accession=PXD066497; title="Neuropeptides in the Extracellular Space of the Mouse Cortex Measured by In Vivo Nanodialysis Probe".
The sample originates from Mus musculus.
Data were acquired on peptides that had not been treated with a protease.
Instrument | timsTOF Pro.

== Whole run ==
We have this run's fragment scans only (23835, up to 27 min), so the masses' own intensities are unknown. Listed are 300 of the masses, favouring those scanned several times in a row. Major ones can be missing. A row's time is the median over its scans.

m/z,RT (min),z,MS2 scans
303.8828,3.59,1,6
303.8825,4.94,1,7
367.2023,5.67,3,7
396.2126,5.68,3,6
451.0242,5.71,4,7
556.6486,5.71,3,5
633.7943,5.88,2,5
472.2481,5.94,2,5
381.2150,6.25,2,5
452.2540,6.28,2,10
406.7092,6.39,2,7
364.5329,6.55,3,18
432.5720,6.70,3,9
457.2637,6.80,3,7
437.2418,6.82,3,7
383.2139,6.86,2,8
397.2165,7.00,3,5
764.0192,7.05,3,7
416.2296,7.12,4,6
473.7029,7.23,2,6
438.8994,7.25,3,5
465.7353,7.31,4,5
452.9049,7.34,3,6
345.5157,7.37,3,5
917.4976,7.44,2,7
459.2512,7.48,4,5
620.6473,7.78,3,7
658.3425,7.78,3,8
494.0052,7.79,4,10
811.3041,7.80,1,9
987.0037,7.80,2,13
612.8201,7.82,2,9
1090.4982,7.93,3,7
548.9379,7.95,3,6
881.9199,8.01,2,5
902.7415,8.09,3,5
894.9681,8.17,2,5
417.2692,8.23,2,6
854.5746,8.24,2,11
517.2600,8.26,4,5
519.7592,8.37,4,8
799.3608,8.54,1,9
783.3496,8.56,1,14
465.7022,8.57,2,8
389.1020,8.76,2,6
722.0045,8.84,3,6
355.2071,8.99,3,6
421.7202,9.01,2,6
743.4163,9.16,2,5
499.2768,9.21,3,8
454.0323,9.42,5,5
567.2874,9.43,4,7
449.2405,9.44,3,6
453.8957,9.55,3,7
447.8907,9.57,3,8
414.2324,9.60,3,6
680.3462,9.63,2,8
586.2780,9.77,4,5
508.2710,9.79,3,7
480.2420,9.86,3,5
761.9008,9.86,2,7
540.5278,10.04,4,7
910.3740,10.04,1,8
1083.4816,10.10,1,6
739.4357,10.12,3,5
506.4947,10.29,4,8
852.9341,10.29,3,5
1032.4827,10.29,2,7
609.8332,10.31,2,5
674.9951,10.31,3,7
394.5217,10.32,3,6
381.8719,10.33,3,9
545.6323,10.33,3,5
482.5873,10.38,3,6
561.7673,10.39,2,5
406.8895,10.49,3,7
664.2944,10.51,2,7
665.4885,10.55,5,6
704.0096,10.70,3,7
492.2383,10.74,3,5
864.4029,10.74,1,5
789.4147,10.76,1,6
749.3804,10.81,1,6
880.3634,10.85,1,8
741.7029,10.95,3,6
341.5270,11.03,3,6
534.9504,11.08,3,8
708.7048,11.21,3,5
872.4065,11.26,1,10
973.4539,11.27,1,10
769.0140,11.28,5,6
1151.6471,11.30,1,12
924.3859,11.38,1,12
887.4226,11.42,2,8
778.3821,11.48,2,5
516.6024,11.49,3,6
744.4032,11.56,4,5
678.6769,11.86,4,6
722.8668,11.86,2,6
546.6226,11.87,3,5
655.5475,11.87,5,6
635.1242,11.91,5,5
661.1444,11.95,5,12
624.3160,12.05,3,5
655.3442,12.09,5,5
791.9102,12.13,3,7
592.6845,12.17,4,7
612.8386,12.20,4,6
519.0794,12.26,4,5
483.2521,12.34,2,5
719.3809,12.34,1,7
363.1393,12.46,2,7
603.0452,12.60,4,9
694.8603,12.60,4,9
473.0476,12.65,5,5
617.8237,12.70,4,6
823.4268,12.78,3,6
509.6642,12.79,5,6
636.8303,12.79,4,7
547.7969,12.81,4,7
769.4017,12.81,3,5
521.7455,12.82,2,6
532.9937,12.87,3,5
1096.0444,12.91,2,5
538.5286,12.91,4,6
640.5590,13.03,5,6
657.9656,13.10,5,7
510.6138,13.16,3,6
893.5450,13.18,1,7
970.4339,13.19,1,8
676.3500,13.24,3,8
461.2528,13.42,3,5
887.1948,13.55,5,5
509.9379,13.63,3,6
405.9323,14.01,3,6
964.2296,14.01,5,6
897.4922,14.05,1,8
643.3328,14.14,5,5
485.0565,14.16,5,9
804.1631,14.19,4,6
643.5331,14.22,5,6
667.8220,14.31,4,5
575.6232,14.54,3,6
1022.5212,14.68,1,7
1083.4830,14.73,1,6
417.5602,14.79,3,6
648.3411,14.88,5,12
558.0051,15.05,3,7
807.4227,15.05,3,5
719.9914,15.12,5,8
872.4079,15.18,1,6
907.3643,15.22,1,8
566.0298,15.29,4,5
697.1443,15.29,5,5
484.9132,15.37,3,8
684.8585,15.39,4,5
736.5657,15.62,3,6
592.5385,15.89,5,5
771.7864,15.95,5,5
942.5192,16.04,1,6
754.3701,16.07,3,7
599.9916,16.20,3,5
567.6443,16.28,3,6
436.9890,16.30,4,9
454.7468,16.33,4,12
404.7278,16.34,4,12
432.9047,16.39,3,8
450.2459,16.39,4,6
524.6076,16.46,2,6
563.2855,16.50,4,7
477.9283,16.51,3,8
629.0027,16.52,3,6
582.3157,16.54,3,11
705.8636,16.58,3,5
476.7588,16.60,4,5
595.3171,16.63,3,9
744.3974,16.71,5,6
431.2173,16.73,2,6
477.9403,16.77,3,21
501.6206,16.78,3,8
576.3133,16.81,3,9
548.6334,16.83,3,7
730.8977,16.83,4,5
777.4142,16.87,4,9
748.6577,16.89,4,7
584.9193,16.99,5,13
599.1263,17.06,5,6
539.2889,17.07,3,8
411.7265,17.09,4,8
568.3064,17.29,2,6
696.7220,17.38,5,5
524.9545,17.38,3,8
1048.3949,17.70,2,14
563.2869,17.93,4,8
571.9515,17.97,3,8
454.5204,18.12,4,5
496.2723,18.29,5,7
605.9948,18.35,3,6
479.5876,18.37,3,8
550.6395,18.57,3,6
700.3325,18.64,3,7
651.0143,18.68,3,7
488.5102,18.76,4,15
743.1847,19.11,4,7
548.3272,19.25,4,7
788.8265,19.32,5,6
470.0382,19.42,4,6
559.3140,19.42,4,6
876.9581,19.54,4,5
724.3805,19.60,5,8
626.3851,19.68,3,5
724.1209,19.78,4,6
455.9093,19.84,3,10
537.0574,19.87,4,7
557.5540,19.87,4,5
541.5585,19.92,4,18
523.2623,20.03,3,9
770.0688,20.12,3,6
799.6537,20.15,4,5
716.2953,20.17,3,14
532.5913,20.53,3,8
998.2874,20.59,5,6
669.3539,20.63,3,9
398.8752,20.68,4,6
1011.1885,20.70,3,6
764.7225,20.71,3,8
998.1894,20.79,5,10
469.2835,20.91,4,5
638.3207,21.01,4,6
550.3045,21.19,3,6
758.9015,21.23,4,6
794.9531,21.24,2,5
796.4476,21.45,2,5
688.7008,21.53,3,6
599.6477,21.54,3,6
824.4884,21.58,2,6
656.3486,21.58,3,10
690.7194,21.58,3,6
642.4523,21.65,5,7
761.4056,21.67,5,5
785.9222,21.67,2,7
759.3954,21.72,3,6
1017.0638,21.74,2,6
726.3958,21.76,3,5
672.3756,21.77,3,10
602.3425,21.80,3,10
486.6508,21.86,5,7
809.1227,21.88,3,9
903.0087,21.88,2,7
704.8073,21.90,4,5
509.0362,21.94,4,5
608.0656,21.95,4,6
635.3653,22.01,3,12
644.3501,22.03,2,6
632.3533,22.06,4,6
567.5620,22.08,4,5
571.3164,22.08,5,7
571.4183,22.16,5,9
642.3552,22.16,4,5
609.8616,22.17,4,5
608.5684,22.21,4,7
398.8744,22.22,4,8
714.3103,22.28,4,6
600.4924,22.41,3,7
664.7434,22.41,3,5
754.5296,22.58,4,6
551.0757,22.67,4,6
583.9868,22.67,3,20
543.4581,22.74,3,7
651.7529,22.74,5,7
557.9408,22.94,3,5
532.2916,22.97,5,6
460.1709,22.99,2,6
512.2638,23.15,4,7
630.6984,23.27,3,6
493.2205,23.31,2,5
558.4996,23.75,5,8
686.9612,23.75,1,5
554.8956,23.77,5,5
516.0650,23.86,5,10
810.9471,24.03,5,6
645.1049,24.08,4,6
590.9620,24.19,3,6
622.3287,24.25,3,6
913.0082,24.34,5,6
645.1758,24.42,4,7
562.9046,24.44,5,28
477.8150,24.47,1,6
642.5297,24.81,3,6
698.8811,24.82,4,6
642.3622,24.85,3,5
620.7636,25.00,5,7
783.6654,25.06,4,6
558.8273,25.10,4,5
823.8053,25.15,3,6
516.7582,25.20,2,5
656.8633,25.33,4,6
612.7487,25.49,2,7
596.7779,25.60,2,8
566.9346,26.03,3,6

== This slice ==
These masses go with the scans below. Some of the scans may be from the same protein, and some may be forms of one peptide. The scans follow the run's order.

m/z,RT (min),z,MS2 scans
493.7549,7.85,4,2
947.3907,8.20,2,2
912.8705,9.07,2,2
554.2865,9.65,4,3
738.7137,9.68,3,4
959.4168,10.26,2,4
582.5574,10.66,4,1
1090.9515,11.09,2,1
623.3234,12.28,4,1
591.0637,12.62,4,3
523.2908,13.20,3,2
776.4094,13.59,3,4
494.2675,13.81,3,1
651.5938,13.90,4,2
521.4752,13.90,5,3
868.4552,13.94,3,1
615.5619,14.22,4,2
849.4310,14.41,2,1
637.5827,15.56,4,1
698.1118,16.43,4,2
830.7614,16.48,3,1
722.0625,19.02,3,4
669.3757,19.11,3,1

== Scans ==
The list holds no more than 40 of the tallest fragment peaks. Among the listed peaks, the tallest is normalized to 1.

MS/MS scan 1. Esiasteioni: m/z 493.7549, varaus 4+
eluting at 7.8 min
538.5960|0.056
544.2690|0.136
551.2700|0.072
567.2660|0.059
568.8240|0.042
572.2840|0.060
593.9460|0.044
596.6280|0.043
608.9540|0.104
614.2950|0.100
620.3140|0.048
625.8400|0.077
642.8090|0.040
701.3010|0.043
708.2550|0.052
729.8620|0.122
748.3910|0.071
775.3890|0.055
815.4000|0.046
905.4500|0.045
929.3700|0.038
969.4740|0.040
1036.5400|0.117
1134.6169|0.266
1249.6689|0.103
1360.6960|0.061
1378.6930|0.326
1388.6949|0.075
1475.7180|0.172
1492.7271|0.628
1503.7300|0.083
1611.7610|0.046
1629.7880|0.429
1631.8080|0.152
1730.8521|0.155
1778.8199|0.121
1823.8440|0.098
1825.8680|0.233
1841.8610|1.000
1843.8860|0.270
Putative peptide: IQTHNEDVLEYKRRNG, probability 90%
Protein: NADH dehydrogenase [ubiquinone] 1 subunit C1, mitochondrial (Ndufc1, Q9CQY9)
Peaks accounted for: y9 1134.6169, y10 1249.6689, y11 1378.6930, y12 1492.7271, y13 1629.7880, y13 2+ 815.4000, y14 1730.8521, y15 3+ 620.3140, y7-NH3 905.4500, y11-H2O 1360.6960, y12-NH3 1475.7180, y13-H2O 1611.7610, y15-NH3 1841.8610

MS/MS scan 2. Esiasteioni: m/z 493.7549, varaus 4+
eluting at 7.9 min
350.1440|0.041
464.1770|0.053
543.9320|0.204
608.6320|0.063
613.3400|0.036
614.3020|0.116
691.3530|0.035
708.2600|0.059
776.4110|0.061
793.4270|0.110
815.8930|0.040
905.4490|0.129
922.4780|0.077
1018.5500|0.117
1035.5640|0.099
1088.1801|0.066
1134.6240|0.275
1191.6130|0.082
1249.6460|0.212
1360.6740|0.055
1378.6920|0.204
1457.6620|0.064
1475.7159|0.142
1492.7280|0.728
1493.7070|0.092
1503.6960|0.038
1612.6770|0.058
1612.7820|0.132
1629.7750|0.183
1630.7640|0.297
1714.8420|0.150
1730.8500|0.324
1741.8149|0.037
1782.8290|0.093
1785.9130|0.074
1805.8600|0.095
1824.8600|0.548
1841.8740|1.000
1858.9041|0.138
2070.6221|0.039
Same precursor as scan 1 and at about the same time. Recurring here: that scan's y9, y10, y11, y12, y13 and y14.
Putative peptide: IQTHNEDVLEYKRRNG, probability 99%
Protein: NADH dehydrogenase [ubiquinone] 1 subunit C1, mitochondrial (Ndufc1, Q9CQY9)
Peaks accounted for: y6 793.4270, y7 922.4780, y8 1035.5640, y9 1134.6240, y10 1249.6460, y11 1378.6920, y12 1492.7280, y13 1629.7750, y13 3+ 543.9320, y14 1730.8500, y15 1858.9041, y5-NH3 613.3400, y6-NH3 776.4110, y7-NH3 905.4490, y8-NH3 1018.5500, y11-H2O 1360.6740, y12-NH3 1475.7159, y13-NH3 1612.7820, y15-NH3 1841.8740

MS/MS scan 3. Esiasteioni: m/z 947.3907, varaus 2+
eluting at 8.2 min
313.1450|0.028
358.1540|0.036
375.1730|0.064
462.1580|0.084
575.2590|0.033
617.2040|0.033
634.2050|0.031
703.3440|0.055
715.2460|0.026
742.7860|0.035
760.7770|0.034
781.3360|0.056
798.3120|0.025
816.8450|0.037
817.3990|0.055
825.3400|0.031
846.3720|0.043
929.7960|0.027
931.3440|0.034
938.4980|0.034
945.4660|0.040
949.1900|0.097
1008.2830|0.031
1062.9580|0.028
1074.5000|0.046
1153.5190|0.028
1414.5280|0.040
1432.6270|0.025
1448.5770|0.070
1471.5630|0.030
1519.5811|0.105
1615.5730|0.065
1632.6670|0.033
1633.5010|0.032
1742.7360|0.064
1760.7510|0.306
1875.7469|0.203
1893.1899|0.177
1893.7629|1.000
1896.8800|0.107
Putative peptide: SDMQGDGEEQNKEALQD, probability 99%
Protein: 14-3-3 protein epsilon (Ywhae, P62259)
Peaks accounted for: y5 575.2590, y6 703.3440, y7 817.3990, y8 945.4660, y9 1074.5000, y13 1432.6270, y15 2+ 846.3720, b4 462.1580, b6 634.2050, b13 1448.5770, b14 1519.5811, b15 1632.6670, b15 2+ 816.8450, b16 1760.7510, y3-NH3 358.1540, b16-H2O 1742.7360, p 1893.7629

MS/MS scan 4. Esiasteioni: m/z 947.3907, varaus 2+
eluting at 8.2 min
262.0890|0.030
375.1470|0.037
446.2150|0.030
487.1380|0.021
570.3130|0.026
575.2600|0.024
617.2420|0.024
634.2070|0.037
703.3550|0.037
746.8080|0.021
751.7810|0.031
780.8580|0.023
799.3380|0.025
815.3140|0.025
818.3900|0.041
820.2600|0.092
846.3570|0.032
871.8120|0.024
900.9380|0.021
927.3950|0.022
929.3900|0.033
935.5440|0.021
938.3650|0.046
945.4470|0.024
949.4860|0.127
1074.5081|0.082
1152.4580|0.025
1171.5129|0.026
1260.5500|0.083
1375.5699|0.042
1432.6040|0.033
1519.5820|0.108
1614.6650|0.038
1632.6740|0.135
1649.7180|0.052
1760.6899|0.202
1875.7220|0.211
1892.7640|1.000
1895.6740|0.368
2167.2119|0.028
Same precursor as scan 3 and at about the same time. Shared peaks include that scan's b14, b15, y5, y6, y8, y9, y13 and y15 2+.
Putative peptide: SDMQGDGEEQNKEALQD, probability 99%
Protein: 14-3-3 protein epsilon (Ywhae, P62259)
Peaks accounted for: y4 446.2150, y5 575.2600, y6 703.3550, y8 945.4470, y9 1074.5081, y11 1260.5500, y12 1375.5699, y13 1432.6040, y15 2+ 846.3570, b6 634.2070, b8 820.2600, b14 1519.5820, b15 1632.6740, b16 1760.6899, b14-NH3 2+ 751.7810, b15-H2O 1614.6650, p-H2O 2+ 938.3650

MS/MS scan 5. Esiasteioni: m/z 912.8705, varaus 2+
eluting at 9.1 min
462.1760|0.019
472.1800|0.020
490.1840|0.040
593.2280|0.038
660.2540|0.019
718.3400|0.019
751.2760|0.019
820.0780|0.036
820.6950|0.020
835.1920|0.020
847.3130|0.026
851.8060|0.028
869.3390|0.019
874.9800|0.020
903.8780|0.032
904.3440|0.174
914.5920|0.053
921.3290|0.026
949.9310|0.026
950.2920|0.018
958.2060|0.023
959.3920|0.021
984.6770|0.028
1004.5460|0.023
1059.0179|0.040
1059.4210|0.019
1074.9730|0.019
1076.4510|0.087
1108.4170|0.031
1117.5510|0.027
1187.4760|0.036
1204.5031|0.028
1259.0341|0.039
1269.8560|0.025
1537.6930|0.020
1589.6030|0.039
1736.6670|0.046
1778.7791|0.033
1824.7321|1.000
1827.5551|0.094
Putative peptide: WTSDMQGDGEEQNKEA, probability 90%
Protein: 14-3-3 protein epsilon (Ywhae, P62259)
Peaks accounted for: y6 718.3400, y10 1076.4510, y11 1204.5031, b4 490.1840, b8 921.3290, y10-NH3 1059.4210, y11-NH3 1187.4760, b4-H2O 472.1800, b14-NH3 1589.6030, p-H2O 2+ 903.8780, p-NH3 2+ 904.3440, p 1824.7321

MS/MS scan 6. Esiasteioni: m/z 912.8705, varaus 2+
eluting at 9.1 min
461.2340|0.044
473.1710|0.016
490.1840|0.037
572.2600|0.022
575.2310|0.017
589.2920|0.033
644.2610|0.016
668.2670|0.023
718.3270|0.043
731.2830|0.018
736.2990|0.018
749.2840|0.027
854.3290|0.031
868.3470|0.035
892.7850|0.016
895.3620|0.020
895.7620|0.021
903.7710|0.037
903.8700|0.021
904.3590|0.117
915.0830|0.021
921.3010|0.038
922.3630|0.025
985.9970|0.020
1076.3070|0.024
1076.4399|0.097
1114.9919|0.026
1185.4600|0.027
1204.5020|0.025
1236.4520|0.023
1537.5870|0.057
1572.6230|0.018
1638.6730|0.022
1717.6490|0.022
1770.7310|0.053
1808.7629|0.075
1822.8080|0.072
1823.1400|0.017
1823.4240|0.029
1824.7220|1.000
Same precursor as scan 5 and at about the same time. Recurring here: scan 5's b4, y6, y10 and y11.
Putative peptide: WTSDMQGDGEEQNKEA, probability 99%
Protein: 14-3-3 protein epsilon (Ywhae, P62259)
Peaks accounted for: y4 461.2340, y5 589.2920, y6 718.3270, y10 1076.4399, y11 1204.5020, y12 2+ 668.2670, y14 1537.5870, y15 1638.6730, b4 490.1840, b6 749.2840, b11 1236.4520, b15 2+ 868.3470, y5-NH3 572.2600, b6-H2O 731.2830, b15-H2O 1717.6490, p-H2O 2+ 903.8700, p-NH3 2+ 904.3590, p 1824.7220

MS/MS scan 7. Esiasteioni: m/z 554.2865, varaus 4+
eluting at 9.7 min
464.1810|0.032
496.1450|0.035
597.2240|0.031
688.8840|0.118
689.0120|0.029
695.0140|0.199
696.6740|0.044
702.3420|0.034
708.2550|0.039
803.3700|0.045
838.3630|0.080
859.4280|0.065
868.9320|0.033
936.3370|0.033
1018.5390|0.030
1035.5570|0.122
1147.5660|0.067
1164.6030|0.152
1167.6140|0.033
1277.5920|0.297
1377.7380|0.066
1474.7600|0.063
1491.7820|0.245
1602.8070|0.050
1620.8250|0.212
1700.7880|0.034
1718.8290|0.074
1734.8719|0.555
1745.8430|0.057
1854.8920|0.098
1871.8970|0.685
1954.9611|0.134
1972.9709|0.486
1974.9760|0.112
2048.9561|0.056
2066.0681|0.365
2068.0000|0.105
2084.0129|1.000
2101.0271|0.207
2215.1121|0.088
Against scan 1, the neutral mass is about 242.13 Da heavier. Shifted by that mass: scan 1's y10 to 1491.7820 (y12 here), y11 to 1620.8250 (y13 here), y12 to 1734.8719 (y14 here), y14 to 1972.9709 (y16 here).
Putative peptide: IQTHNEDVLEYKRRNGLE, probability 90%
Protein: NADH dehydrogenase [ubiquinone] 1 subunit C1, mitochondrial (Ndufc1, Q9CQY9)
Peaks accounted for: y8 1035.5570, y9 1164.6030, y11 2+ 688.8840, y12 1491.7820, y13 1620.8250, y14 1734.8719, y16 1972.9709, y17 2101.0271, b7 838.3630, y8-NH3 1018.5390, y12-NH3 1474.7600, y13-H2O 1602.8070, y14-NH3 2+ 859.4280, y15-NH3 1854.8920, y16-H2O 1954.9611, y17-NH3 2084.0129

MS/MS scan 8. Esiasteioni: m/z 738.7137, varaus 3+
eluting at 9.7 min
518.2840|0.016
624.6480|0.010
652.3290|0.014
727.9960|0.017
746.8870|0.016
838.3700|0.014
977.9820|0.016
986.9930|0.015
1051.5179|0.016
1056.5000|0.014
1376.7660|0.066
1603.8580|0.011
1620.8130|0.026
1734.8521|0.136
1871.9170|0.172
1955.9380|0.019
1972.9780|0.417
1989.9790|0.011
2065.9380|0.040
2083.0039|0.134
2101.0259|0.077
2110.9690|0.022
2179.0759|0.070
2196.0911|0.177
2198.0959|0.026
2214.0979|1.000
The same neutral mass as scan 7, in a different charge state and at about the same time. Recurring here: that scan's b7, y13, y14, y16 and y17.
Putative peptide: IQTHNEDVLEYKRRNGLE, probability 90%
Protein: NADH dehydrogenase [ubiquinone] 1 subunit C1, mitochondrial (Ndufc1, Q9CQY9)
Peaks accounted for: y8 2+ 518.2840, y11 1376.7660, y13 1620.8130, y14 1734.8521, y15 1871.9170, y15 3+ 624.6480, y16 1972.9780, y16 2+ 986.9930, y17 2101.0259, b7 838.3700, y16-NH3 1955.9380, y16-H2O 2+ 977.9820, y17-H2O 2083.0039, p 2214.0979

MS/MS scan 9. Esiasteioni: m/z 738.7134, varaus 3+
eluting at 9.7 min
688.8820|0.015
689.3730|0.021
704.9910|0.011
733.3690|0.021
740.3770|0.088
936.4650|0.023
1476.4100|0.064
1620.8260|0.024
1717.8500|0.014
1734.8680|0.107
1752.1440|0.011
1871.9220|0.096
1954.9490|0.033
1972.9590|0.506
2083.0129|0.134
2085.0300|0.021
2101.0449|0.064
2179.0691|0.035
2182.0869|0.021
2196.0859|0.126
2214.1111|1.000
Same precursor as scan 8 and at about the same time. Recurring here: scan 8's y13, y14, y15, y16 and y17.
Putative peptide: IQTHNEDVLEYKRRNGLE, probability 90%
Protein: NADH dehydrogenase [ubiquinone] 1 subunit C1, mitochondrial (Ndufc1, Q9CQY9)
Peaks accounted for: y11 2+ 688.8820, y13 1620.8260, y14 1734.8680, y15 1871.9220, y15 2+ 936.4650, y16 1972.9590, y17 2101.0449, y14-NH3 1717.8500, y16-H2O 1954.9490, y17-H2O 2083.0129, p 2214.1111

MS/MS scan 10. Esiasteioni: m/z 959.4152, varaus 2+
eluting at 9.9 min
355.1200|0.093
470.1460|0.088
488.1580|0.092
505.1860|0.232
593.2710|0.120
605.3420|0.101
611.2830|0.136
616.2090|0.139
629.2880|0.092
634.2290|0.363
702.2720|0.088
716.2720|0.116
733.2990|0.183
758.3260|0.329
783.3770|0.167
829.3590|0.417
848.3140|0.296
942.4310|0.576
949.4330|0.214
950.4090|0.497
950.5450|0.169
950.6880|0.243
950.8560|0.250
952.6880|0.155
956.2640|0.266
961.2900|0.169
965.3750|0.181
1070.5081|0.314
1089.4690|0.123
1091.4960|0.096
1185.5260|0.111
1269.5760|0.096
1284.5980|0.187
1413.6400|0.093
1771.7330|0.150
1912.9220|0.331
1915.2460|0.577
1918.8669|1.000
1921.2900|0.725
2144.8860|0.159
Putative peptide: EEQNKEALQDVEDENQ, probability 99%
Protein: 14-3-3 protein epsilon (Ywhae, P62259)
Peaks accounted for: y4 505.1860, y5 634.2290, y6 733.2990, y7 848.3140, y9 1089.4690, b5 629.2880, b6 758.3260, b7 829.3590, b8 942.4310, b9 1070.5081, b10 1185.5260, b10 2+ 593.2710, b11 1284.5980, b12 1413.6400, b15 1771.7330, y4-NH3 488.1580, y5-H2O 616.2090, y6-NH3 716.2720, b5-H2O 611.2830, p-H2O 2+ 950.4090

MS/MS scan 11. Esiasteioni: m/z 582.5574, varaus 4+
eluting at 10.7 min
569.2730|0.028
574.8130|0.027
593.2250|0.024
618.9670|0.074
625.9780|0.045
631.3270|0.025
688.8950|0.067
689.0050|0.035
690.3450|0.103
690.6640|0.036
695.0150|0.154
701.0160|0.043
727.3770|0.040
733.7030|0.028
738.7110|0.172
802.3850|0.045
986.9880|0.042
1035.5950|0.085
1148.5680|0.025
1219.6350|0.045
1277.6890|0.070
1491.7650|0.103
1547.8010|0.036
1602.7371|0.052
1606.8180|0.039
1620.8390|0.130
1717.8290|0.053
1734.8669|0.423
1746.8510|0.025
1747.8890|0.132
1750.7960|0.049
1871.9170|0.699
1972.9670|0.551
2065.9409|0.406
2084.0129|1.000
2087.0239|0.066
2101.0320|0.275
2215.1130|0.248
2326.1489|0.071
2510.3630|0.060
Relative to scan 8, the neutral mass is about 113.08 Da heavier. Recurring here: scan 8's y13, y14, y15, y16, y16 2+ and y17.
Putative peptide: LIQTHNEDVLEYKRRNGLE, probability 99%
Protein: NADH dehydrogenase [ubiquinone] 1 subunit C1, mitochondrial (Ndufc1, Q9CQY9)
Peaks accounted for: y10 1277.6890, y12 1491.7650, y13 1620.8390, y14 1734.8669, y15 1871.9170, y16 1972.9670, y16 2+ 986.9880, y17 2101.0320, y17 3+ 701.0160, y18 3+ 738.7110, b18 3+ 727.3770, y14-NH3 1717.8290, y17-NH3 2084.0129, b6-NH3 690.3450

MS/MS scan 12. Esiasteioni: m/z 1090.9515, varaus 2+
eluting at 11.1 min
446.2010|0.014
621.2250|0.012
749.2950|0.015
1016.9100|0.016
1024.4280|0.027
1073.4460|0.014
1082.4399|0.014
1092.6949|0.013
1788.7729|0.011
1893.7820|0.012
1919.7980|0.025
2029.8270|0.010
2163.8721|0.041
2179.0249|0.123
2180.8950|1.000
Putative peptide: WTSDMQGDGEEQNKEALQD, probability 90%
Protein: 14-3-3 protein epsilon (Ywhae, P62259)
Peaks accounted for: y17 1893.7820, b5 621.2250, b6 749.2950, b17 1919.7980, b18 2+ 1024.4280, b18-H2O 2029.8270, p-NH3 2+ 1082.4399, p 2180.8950

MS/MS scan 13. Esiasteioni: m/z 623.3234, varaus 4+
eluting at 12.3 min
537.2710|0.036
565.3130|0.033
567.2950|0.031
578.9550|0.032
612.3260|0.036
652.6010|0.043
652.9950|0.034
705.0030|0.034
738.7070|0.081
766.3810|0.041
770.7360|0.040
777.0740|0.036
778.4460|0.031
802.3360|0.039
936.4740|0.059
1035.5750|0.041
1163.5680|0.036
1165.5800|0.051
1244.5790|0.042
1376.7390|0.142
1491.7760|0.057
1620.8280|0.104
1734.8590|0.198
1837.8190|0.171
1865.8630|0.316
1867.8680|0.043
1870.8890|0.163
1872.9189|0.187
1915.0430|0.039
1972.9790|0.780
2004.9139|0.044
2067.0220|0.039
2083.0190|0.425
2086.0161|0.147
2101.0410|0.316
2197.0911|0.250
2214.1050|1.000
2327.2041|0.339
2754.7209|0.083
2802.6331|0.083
Against scan 11, the neutral mass is about 163.06 Da heavier. The peaks in common include scan 11's y12, y13, y14, y16, y17 and y18 3+.
Putative peptide: YLIQTHNEDVLEYKRRNGLE, probability 99%
Protein: NADH dehydrogenase [ubiquinone] 1 subunit C1, mitochondrial (Ndufc1, Q9CQY9)
Peaks accounted for: y8 1035.5750, y11 1376.7390, y12 1491.7760, y13 1620.8280, y14 1734.8590, y14 3+ 578.9550, y15 2+ 936.4740, y16 1972.9790, y17 2101.0410, y18 2214.1050, y18 3+ 738.7070, y19 2327.2041, y17-H2O 2083.0190, y18-NH3 2197.0911

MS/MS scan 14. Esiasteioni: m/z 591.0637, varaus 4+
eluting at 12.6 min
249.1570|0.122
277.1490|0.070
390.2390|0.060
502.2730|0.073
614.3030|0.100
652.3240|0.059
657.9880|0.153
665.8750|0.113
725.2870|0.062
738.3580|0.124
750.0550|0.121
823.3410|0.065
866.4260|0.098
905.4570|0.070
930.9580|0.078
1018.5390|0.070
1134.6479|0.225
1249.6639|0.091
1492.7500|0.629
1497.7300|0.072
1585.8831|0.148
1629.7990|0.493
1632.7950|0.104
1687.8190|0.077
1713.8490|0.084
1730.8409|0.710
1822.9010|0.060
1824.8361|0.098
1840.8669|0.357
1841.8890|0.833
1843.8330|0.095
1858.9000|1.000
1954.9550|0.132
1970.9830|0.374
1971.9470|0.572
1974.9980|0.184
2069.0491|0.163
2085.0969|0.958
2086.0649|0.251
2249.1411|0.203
Against scan 1, this peptide measures about 389.24 Da heavier. Recurring here: that scan's y10, y12, y13 and y14. Shifted by that mass, divided by the ion's charge: that scan's y15 3+ to 750.0550 (y18 3+ here).
Putative peptide: IYLIQTHNEDVLEYKRRNG, probability 99%
Protein: NADH dehydrogenase [ubiquinone] 1 subunit C1, mitochondrial (Ndufc1, Q9CQY9)
Peaks accounted for: y9 1134.6479, y10 1249.6639, y12 1492.7500, y13 1629.7990, y14 1730.8409, y15 1858.9000, y17 2085.0969, y18 3+ 750.0550, b3 390.2390, b10 2+ 614.3030, b14 2+ 866.4260, y7-NH3 905.4570, y8-NH3 1018.5390, y12-NH3 2+ 738.3580, y15-NH3 1841.8890, y16-NH3 1954.9550, b14-H2O 1713.8490, a2 249.1570

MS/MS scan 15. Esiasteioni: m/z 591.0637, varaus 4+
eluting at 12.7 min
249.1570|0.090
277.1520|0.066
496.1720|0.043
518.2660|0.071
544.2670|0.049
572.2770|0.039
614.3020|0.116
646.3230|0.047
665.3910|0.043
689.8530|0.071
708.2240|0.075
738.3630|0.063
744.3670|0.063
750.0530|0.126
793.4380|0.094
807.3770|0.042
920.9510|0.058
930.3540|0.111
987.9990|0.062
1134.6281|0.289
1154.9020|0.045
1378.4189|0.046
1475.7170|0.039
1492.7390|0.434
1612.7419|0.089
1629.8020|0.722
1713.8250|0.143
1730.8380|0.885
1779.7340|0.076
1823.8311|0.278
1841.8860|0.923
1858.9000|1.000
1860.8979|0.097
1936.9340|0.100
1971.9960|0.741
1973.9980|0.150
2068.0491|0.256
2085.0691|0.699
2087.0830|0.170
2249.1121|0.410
The same precursor as scan 14 and at about the same time. Recurring here: scan 14's b10 2+, y9, y12, y13, y14, y15, y17 and y18 3+.
Putative peptide: IYLIQTHNEDVLEYKRRNG, probability 99%
Protein: NADH dehydrogenase [ubiquinone] 1 subunit C1, mitochondrial (Ndufc1, Q9CQY9)
Peaks accounted for: y6 793.4380, y9 1134.6281, y11 2+ 689.8530, y12 1492.7390, y13 1629.8020, y14 1730.8380, y15 1858.9000, y16 1971.9960, y17 2085.0691, y18 3+ 750.0530, b2 277.1520, b10 2+ 614.3020, y12-NH3 1475.7170, y12-NH3 2+ 738.3630, y15-NH3 1841.8860, y15-H2O 2+ 920.9510, y17-NH3 2068.0491, b14-H2O 1713.8250, a2 249.1570, internal-HNED 496.1720

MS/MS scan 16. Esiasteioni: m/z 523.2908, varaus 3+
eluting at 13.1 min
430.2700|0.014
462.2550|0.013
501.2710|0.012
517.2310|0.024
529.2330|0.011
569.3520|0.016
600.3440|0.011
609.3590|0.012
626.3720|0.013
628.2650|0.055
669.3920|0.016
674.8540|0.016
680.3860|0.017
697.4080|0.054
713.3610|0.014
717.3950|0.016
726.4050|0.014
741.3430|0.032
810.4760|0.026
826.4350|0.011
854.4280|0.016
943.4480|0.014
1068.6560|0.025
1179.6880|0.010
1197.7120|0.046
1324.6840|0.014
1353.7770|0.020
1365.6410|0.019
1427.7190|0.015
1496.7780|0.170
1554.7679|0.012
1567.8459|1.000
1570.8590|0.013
Putative peptide: (ac)-GDREQLLQRARLA, probability 99%
Protein: 14-3-3 protein eta (Ywhah, P68510)
Peaks accounted for: y4 430.2700, y9 1068.6560, y10 1197.7120, y11 1353.7770, b5 628.2650, b6 741.3430, b7 854.4280, y5-NH3 569.3520, y6-NH3 697.4080, y7-NH3 810.4760, y10-H2O 1179.6880, y12-NH3 2+ 726.4050, b11-NH3 2+ 674.8540, a7 826.4350, p 1567.8459

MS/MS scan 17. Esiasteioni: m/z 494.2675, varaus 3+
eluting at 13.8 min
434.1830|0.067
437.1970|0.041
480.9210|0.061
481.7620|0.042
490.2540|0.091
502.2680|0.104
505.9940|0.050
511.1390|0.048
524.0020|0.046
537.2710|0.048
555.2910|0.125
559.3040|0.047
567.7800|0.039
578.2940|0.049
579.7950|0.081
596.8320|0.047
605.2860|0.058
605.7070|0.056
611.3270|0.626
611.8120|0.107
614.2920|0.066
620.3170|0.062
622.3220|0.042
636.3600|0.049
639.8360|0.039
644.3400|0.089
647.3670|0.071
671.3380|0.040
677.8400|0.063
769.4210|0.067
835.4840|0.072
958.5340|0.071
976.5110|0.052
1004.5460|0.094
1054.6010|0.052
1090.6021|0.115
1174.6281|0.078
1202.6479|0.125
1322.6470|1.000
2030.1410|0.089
Putative peptide: MKMKTPYLDILQ, probability 90%
Protein: PRAME like 13 (Pramel13, Q9D2F1)
Peaks accounted for: y9 1090.6021, b5 620.3170, b10 2+ 611.3270, b8-NH3 976.5110

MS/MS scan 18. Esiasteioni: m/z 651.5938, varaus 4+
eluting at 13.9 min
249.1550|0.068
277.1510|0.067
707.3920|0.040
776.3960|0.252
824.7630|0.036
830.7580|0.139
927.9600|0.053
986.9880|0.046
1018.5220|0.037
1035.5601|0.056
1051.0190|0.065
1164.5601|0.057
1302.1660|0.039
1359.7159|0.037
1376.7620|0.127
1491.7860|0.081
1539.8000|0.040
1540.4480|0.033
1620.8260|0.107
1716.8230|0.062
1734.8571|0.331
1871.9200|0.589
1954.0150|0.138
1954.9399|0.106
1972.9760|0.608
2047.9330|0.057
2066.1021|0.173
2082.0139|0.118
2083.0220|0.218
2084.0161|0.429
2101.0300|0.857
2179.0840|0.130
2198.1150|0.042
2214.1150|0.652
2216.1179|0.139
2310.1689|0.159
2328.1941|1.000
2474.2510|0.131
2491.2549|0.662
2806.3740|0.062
Against scan 13, the neutral mass is about 113.08 Da heavier. Shared peaks include scan 13's y8, y11, y12, y13, y14, y16, y17 and y18. Moved by the same mass, divided by the ion's charge: that scan's y18 3+ to 776.3960 (y19 3+ here).
Putative peptide: IYLIQTHNEDVLEYKRRNGLE, probability 99%
Protein: NADH dehydrogenase [ubiquinone] 1 subunit C1, mitochondrial (Ndufc1, Q9CQY9)
Peaks accounted for: y8 1035.5601, y11 1376.7620, y12 1491.7860, y13 1620.8260, y14 1734.8571, y15 1871.9200, y16 1972.9760, y16 2+ 986.9880, y17 2101.0300, y17 2+ 1051.0190, y18 2214.1150, y19 3+ 776.3960, y20 3+ 830.7580, b2 277.1510, y11-NH3 1359.7159, y15-NH3 2+ 927.9600, y16-H2O 1954.9399, y17-H2O 2083.0220, y17-NH3 2084.0161, y19-NH3 2310.1689, a2 249.1550

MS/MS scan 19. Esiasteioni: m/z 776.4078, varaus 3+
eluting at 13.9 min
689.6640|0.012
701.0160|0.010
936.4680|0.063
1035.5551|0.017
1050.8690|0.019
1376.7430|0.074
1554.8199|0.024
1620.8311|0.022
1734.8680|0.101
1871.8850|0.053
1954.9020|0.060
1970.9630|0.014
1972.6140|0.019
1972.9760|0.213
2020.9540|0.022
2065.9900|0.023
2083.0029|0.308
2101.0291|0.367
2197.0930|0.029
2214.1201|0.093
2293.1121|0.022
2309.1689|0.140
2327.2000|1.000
Same neutral mass as scan 11, at another charge, but 3 min later. Shared peaks include scan 11's y13, y14, y16, y17 and y17 3+.
Putative peptide: LIQTHNEDVLEYKRRNGLE, probability 90%
Protein: NADH dehydrogenase [ubiquinone] 1 subunit C1, mitochondrial (Ndufc1, Q9CQY9)
Peaks accounted for: y8 1035.5551, y11 1376.7430, y13 1620.8311, y14 1734.8680, y15 2+ 936.4680, y16 1972.9760, y17 2101.0291, y17 3+ 701.0160, y18 2214.1201, y17-H2O 2083.0029, y18-NH3 2197.0930, p 2327.2000

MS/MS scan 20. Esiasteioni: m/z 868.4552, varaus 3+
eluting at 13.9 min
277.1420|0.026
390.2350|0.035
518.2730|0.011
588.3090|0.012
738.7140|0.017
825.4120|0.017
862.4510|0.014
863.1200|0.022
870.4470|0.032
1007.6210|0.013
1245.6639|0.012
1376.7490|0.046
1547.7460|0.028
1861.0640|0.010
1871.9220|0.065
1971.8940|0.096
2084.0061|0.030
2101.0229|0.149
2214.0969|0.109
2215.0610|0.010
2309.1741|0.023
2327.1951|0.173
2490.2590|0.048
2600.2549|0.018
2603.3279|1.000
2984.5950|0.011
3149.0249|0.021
Same neutral mass as scan 18, at another charge and at about the same time. The peaks in common include scan 18's y11, y15, y17 and y18.
Putative peptide: IYLIQTHNEDVLEYKRRNGLE, probability 90%
Protein: NADH dehydrogenase [ubiquinone] 1 subunit C1, mitochondrial (Ndufc1, Q9CQY9)
Peaks accounted for: y5 588.3090, y11 1376.7490, y15 1871.9220, y17 2101.0229, y18 2214.0969, y19 2327.1951, y20 2490.2590, b3 390.2350, y17-NH3 2084.0061, y19-H2O 2309.1741, p-H2O 3+ 862.4510, p 2603.3279

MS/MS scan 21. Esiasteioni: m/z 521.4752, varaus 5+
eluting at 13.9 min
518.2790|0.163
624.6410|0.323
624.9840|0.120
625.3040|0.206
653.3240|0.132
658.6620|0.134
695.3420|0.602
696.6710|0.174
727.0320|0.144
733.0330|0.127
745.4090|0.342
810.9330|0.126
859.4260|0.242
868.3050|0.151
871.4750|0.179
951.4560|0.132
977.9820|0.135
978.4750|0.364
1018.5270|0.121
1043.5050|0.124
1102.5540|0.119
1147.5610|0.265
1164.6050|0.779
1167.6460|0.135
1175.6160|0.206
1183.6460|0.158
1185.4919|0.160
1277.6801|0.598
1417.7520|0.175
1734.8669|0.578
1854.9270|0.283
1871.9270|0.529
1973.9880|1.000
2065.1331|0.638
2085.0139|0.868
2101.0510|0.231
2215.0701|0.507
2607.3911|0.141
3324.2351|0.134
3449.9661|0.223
Same neutral mass as scan 18, at another charge and at about the same time. The peaks in common include scan 18's y14, y15 and y17.
Putative peptide: IYLIQTHNEDVLEYKRRNGLE, probability 90%
Protein: NADH dehydrogenase [ubiquinone] 1 subunit C1, mitochondrial (Ndufc1, Q9CQY9)
Peaks accounted for: y8 2+ 518.2790, y9 1164.6050, y10 1277.6801, y13 2+ 810.9330, y14 1734.8669, y15 1871.9270, y15 3+ 624.6410, y17 2101.0510, y8-NH3 1018.5270, y9-NH3 1147.5610, y14-NH3 2+ 859.4260, y15-NH3 1854.9270, y16-H2O 2+ 977.9820, y16-NH3 2+ 978.4750

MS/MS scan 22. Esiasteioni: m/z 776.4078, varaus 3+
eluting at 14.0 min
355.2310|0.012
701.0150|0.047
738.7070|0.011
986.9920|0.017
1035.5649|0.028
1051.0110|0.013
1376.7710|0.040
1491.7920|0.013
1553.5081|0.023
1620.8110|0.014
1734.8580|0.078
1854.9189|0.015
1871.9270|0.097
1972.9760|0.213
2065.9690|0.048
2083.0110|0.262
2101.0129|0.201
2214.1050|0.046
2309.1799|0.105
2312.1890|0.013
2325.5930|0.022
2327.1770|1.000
The same precursor as scan 19 and at about the same time. Shared peaks include that scan's y8, y11, y13, y14, y16, y17, y17 3+ and y18.
Putative peptide: LIQTHNEDVLEYKRRNGLE, probability 99%
Protein: NADH dehydrogenase [ubiquinone] 1 subunit C1, mitochondrial (Ndufc1, Q9CQY9)
Peaks accounted for: y8 1035.5649, y11 1376.7710, y12 1491.7920, y13 1620.8110, y14 1734.8580, y15 1871.9270, y16 1972.9760, y16 2+ 986.9920, y17 2101.0129, y17 2+ 1051.0110, y17 3+ 701.0150, y18 2214.1050, y18 3+ 738.7070, b3 355.2310, y15-NH3 1854.9189, y17-H2O 2083.0110

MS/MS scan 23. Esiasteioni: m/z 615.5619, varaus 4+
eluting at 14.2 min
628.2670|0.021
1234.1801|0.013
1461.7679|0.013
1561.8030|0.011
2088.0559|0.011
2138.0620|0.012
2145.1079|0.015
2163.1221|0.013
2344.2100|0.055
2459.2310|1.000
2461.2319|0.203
Putative peptide: (ac)-GDREQLLQRARLAEQAERYD, probability 60%
Protein: 14-3-3 protein eta (Ywhah, P68510), if the peptide is right
Peaks accounted for: b5 628.2670, b18 2163.1221, b12-NH3 1461.7679, b18-H2O 2145.1079, p 2459.2310

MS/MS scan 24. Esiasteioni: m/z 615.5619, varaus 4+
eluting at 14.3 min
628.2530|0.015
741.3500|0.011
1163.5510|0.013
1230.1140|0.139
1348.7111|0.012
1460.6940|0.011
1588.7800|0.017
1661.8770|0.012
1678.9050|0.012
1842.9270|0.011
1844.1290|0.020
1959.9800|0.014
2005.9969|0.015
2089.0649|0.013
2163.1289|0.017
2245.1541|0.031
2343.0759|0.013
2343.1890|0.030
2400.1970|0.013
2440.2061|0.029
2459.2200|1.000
Against scan 16, this peptide measures about 891.37 Da heavier. Recurring here: that scan's b6. Shifted by that mass: scan 16's y10 to 2089.0649 (y17 here), y11 to 2245.1541 (y18 here).
Putative peptide: (ac)-GDREQLLQRARLAEQAERYD, probability 90%
Protein: 14-3-3 protein eta (Ywhah, P68510)
Peaks accounted for: y17 2089.0649, y18 2245.1541, b6 741.3500, b14 1678.9050, b18 2163.1289, y13-NH3 1588.7800, y19-NH3 2343.1890, b11-NH3 1348.7111, b14-NH3 1661.8770, p 2+ 1230.1140, p 2459.2200

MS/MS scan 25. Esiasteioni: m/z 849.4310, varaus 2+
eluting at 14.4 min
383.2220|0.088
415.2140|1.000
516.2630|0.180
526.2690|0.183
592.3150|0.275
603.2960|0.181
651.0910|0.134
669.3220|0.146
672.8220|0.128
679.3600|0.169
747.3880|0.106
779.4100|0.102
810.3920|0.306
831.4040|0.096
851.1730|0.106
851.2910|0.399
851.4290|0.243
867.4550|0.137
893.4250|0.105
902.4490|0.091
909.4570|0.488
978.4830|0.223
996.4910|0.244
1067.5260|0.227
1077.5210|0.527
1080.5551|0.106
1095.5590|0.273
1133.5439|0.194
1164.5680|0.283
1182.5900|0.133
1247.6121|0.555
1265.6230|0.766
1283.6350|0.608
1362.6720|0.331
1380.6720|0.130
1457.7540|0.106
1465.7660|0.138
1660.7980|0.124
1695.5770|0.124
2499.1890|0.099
Putative peptide: LVNQHSMVSVSTPIAD, probability 99%
Protein: Microtubule-associated protein 1 light chain 3 alpha (Map1lc3a, Q91VR7)
Peaks accounted for: y4 415.2140, y5 516.2630, y6 603.2960, b5 592.3150, b7 810.3920, b8 909.4570, b9 996.4910, b10 1095.5590, b11 1182.5900, b12 1283.6350, b13 1380.6720, b14 2+ 747.3880, b9-H2O 978.4830, b11-H2O 1164.5680, b12-H2O 1265.6230, b13-H2O 1362.6720

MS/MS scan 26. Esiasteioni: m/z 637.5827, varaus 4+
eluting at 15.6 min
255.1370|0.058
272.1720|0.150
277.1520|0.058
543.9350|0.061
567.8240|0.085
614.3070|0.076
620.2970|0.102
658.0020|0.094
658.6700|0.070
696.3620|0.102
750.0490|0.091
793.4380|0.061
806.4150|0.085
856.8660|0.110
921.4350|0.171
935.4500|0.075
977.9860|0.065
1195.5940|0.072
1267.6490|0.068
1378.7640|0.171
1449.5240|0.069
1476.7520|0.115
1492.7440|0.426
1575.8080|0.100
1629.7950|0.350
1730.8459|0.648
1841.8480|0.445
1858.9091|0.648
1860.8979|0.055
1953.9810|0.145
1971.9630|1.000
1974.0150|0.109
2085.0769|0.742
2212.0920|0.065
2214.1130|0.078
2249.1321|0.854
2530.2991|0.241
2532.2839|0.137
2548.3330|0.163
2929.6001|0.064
Against scan 14, the neutral mass is about 186.08 Da heavier. Shared peaks include scan 14's y12, y13, y14, y15, y17 and y18 3+.
Putative peptide: WIYLIQTHNEDVLEYKRRNG, probability 90%
Protein: NADH dehydrogenase [ubiquinone] 1 subunit C1, mitochondrial (Ndufc1, Q9CQY9)
Peaks accounted for: y6 793.4380, y9 2+ 567.8240, y12 1492.7440, y13 1629.7950, y13 3+ 543.9350, y14 1730.8459, y15 1858.9091, y15 3+ 620.2970, y16 1971.9630, y16 3+ 658.0020, y17 2085.0769, y18 3+ 750.0490, y15-NH3 2+ 921.4350, y16-H2O 1953.9810, y16-NH3 2+ 977.9860, a2 272.1720, internal-IY 277.1520

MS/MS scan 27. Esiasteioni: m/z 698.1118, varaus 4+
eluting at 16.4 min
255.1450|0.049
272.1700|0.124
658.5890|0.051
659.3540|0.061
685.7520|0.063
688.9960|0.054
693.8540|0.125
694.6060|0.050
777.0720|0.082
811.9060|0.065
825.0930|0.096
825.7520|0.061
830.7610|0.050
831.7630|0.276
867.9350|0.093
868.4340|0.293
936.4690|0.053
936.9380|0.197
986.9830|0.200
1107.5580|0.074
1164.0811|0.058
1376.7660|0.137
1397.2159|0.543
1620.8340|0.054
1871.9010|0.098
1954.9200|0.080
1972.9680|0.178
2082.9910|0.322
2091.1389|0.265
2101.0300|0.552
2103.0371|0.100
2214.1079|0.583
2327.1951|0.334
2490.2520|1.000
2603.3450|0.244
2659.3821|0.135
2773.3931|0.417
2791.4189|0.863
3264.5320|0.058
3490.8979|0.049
Against scan 18, this peptide measures about 186.07 Da heavier. Recurring here: that scan's y11, y13, y15, y16, y16 2+, y17, y18 and y20 3+.
Putative peptide: WIYLIQTHNEDVLEYKRRNGLE, probability 90%
Protein: NADH dehydrogenase [ubiquinone] 1 subunit C1, mitochondrial (Ndufc1, Q9CQY9)
Peaks accounted for: y11 1376.7660, y13 1620.8340, y14 2+ 867.9350, y15 1871.9010, y15 2+ 936.4690, y16 1972.9680, y16 2+ 986.9830, y17 2101.0300, y18 2214.1079, y18 2+ 1107.5580, y19 2327.1951, y20 2490.2520, y20 3+ 830.7610, y21 2603.3450, a2 272.1700, p-NH3 4+ 693.8540

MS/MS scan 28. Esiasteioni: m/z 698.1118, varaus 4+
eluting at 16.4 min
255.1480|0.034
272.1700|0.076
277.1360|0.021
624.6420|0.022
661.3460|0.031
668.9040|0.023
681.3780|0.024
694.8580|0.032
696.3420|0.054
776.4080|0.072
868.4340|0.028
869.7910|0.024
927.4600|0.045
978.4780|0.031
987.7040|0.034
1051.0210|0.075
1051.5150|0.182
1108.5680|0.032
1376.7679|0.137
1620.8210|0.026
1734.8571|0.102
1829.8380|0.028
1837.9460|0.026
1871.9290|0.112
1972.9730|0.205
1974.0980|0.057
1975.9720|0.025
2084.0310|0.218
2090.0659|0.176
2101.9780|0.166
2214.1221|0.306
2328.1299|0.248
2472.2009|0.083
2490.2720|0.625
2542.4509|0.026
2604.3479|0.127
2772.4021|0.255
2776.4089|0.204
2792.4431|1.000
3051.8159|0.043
Same precursor as scan 27 and at about the same time. The peaks in common include scan 27's y11, y13, y15, y16, y18 and y20.
Putative peptide: WIYLIQTHNEDVLEYKRRNGLE, probability 90%
Protein: NADH dehydrogenase [ubiquinone] 1 subunit C1, mitochondrial (Ndufc1, Q9CQY9)
Peaks accounted for: y11 1376.7679, y13 1620.8210, y14 1734.8571, y15 1871.9290, y15 3+ 624.6420, y16 1972.9730, y17 2+ 1051.0210, y18 2214.1221, y19 3+ 776.4080, y20 2490.2720, y15-H2O 2+ 927.4600, y16-NH3 2+ 978.4780, y17-NH3 2084.0310, y17 2+ iso1 1051.5150

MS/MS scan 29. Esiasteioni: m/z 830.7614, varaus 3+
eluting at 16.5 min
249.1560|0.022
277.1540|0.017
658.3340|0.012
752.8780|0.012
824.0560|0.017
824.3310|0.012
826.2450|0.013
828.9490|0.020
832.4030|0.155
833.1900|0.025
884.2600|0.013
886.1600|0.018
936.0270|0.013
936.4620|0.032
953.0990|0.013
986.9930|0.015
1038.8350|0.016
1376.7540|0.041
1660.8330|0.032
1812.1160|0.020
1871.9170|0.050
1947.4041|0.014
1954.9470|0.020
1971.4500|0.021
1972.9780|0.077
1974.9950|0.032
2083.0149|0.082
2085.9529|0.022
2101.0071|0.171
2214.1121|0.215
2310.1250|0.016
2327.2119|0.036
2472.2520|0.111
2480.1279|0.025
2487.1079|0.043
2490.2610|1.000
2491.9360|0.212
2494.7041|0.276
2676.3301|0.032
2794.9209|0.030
Same neutral mass as scan 13, at another charge, but 4 min later. The peaks in common include scan 13's y11, y15 2+, y16, y17, y18 and y19.
Putative peptide: YLIQTHNEDVLEYKRRNGLE, probability 90%
Protein: NADH dehydrogenase [ubiquinone] 1 subunit C1, mitochondrial (Ndufc1, Q9CQY9)
Peaks accounted for: y11 1376.7540, y15 1871.9170, y15 2+ 936.4620, y16 1972.9780, y16 2+ 986.9930, y17 2101.0071, y18 2214.1121, y19 2327.2119, b2 277.1540, y16-H2O 1954.9470, y17-H2O 2083.0149, y19-NH3 2310.1250, a2 249.1560, p 2490.2610

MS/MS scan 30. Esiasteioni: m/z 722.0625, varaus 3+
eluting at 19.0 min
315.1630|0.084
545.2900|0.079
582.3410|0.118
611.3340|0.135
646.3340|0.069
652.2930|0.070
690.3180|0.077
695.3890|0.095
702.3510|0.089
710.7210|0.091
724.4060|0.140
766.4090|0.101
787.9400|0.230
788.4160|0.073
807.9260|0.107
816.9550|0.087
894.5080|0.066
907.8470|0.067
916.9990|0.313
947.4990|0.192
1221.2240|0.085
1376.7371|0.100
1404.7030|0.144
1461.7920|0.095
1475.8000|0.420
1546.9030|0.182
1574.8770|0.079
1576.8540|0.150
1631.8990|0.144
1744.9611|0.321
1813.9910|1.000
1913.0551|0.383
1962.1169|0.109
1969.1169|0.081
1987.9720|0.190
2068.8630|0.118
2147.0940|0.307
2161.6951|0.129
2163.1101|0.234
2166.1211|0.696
Putative peptide: VREPVNAKPNWLAVGLSVGAS, probability 90%
Protein: NADH dehydrogenase [ubiquinone] 1 subunit C1, mitochondrial (Ndufc1, Q9CQY9)
Peaks accounted for: b6 695.3890, b7 766.4090, b8 894.5080, b11 2+ 646.3340, b13 1475.8000, b14 1574.8770, b14 2+ 787.9400, b15 1631.8990, b16 1744.9611, y4-H2O 315.1630, b15-NH3 2+ 807.9260, b17-H2O 1813.9910, b18-H2O 1913.0551

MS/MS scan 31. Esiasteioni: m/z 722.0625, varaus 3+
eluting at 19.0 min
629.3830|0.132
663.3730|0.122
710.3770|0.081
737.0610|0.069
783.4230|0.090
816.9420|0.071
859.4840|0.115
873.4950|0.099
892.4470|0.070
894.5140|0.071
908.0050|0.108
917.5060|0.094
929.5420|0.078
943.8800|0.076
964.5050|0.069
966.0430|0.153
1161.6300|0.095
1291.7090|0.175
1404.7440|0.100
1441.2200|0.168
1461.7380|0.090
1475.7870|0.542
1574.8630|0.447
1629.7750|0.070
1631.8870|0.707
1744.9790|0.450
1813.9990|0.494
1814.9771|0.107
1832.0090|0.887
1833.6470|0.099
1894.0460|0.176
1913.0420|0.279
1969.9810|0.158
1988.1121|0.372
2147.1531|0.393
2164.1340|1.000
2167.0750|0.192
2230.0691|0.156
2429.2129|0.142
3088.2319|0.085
The same precursor as scan 30 and at about the same time. Shared peaks include scan 30's b8, b13, b14, b15 and b16.
Putative peptide: VREPVNAKPNWLAVGLSVGAS, probability 90%
Protein: NADH dehydrogenase [ubiquinone] 1 subunit C1, mitochondrial (Ndufc1, Q9CQY9)
Peaks accounted for: y10 873.4950, b8 894.5140, b11 1291.7090, b13 1475.7870, b14 1574.8630, b15 1631.8870, b16 1744.9790, b17 1832.0090, b18 2+ 966.0430, b19 1988.1121, y16-H2O 2+ 783.4230, b17-H2O 1813.9990, b17-NH3 1814.9771, b17-NH3 2+ 908.0050, b18-H2O 1913.0420

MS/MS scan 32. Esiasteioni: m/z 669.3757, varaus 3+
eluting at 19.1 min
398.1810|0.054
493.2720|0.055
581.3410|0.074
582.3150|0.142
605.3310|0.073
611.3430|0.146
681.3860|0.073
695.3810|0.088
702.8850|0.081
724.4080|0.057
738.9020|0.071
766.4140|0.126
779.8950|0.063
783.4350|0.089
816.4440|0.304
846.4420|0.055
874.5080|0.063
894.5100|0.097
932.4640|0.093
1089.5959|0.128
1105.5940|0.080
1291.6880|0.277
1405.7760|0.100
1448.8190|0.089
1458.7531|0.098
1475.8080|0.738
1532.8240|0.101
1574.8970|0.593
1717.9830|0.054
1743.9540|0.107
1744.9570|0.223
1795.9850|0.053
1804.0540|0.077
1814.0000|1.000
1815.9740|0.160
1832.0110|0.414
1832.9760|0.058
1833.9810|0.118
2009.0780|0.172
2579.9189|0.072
Against scan 30, this peptide measures about 158.06 Da lighter. The peaks in common include that scan's b6, b7, b8, b13, b14 and b16.
Putative peptide: VREPVNAKPNWLAVGLSVG, probability 99%
Protein: NADH dehydrogenase [ubiquinone] 1 subunit C1, mitochondrial (Ndufc1, Q9CQY9)
Peaks accounted for: b5 581.3410, b6 695.3810, b7 766.4140, b8 894.5100, b10 1105.5940, b11 1291.6880, b12 2+ 702.8850, b13 1475.8080, b14 1574.8970, b15 2+ 816.4440, b16 1744.9570, b17 1832.0110, b17-H2O 1814.0000, internal-PNW 398.1810

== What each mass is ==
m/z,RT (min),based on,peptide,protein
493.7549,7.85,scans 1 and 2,IQTHNEDVLEYKRRNG,Ndufc1
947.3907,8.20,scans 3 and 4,SDMQGDGEEQNKEALQD,Ywhae
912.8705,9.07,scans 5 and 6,WTSDMQGDGEEQNKEA,Ywhae
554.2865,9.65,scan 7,IQTHNEDVLEYKRRNGLE,Ndufc1
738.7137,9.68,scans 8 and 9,IQTHNEDVLEYKRRNGLE,Ndufc1
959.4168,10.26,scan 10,EEQNKEALQDVEDENQ,Ywhae
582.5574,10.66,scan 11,LIQTHNEDVLEYKRRNGLE,Ndufc1
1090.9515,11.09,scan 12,WTSDMQGDGEEQNKEALQD,Ywhae
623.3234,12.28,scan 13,YLIQTHNEDVLEYKRRNGLE,Ndufc1
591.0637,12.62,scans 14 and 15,IYLIQTHNEDVLEYKRRNG,Ndufc1
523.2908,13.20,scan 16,(ac)-GDREQLLQRARLA,Ywhah
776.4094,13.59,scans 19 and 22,LIQTHNEDVLEYKRRNGLE,Ndufc1
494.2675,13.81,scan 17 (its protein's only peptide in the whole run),MKMKTPYLDILQ,Pramel13 (rests on one peptide)
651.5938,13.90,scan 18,IYLIQTHNEDVLEYKRRNGLE,Ndufc1
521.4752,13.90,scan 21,IYLIQTHNEDVLEYKRRNGLE,Ndufc1
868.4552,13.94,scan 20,IYLIQTHNEDVLEYKRRNGLE,Ndufc1
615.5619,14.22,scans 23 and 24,(ac)-GDREQLLQRARLAEQAERYD,Ywhah
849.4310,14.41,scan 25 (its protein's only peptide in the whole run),LVNQHSMVSVSTPIAD,Map1lc3a (rests on one peptide)
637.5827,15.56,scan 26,WIYLIQTHNEDVLEYKRRNG,Ndufc1
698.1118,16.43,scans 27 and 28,WIYLIQTHNEDVLEYKRRNGLE,Ndufc1
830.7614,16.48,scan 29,YLIQTHNEDVLEYKRRNGLE,Ndufc1
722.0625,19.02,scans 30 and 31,VREPVNAKPNWLAVGLSVGAS,Ndufc1
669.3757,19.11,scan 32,VREPVNAKPNWLAVGLSVG,Ndufc1

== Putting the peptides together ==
- Scans 1, 2, 7, 8, 9, 11, 13, 14, 15, 18, 19, 20, 21, 22, 26, 27, 28, 29, 30, 31 and 32: 10 peptides of NADH dehydrogenase [ubiquinone] 1 subunit C1, mitochondrial (Ndufc1, Q9CQY9). These scans cover residues 31-51 and 55-76 of its 76 residues.
- Scans 3, 4, 5, 6, 10 and 12: 4 peptides of 14-3-3 protein epsilon (Ywhae, P62259). These scans cover residues 231-255 of its 255 residues.
- Scans 16 and 24: 2 peptides of 14-3-3 protein eta (Ywhah, P68510). These scans cover residues 2-21 of its 246 residues. Scan 23 may belong here too.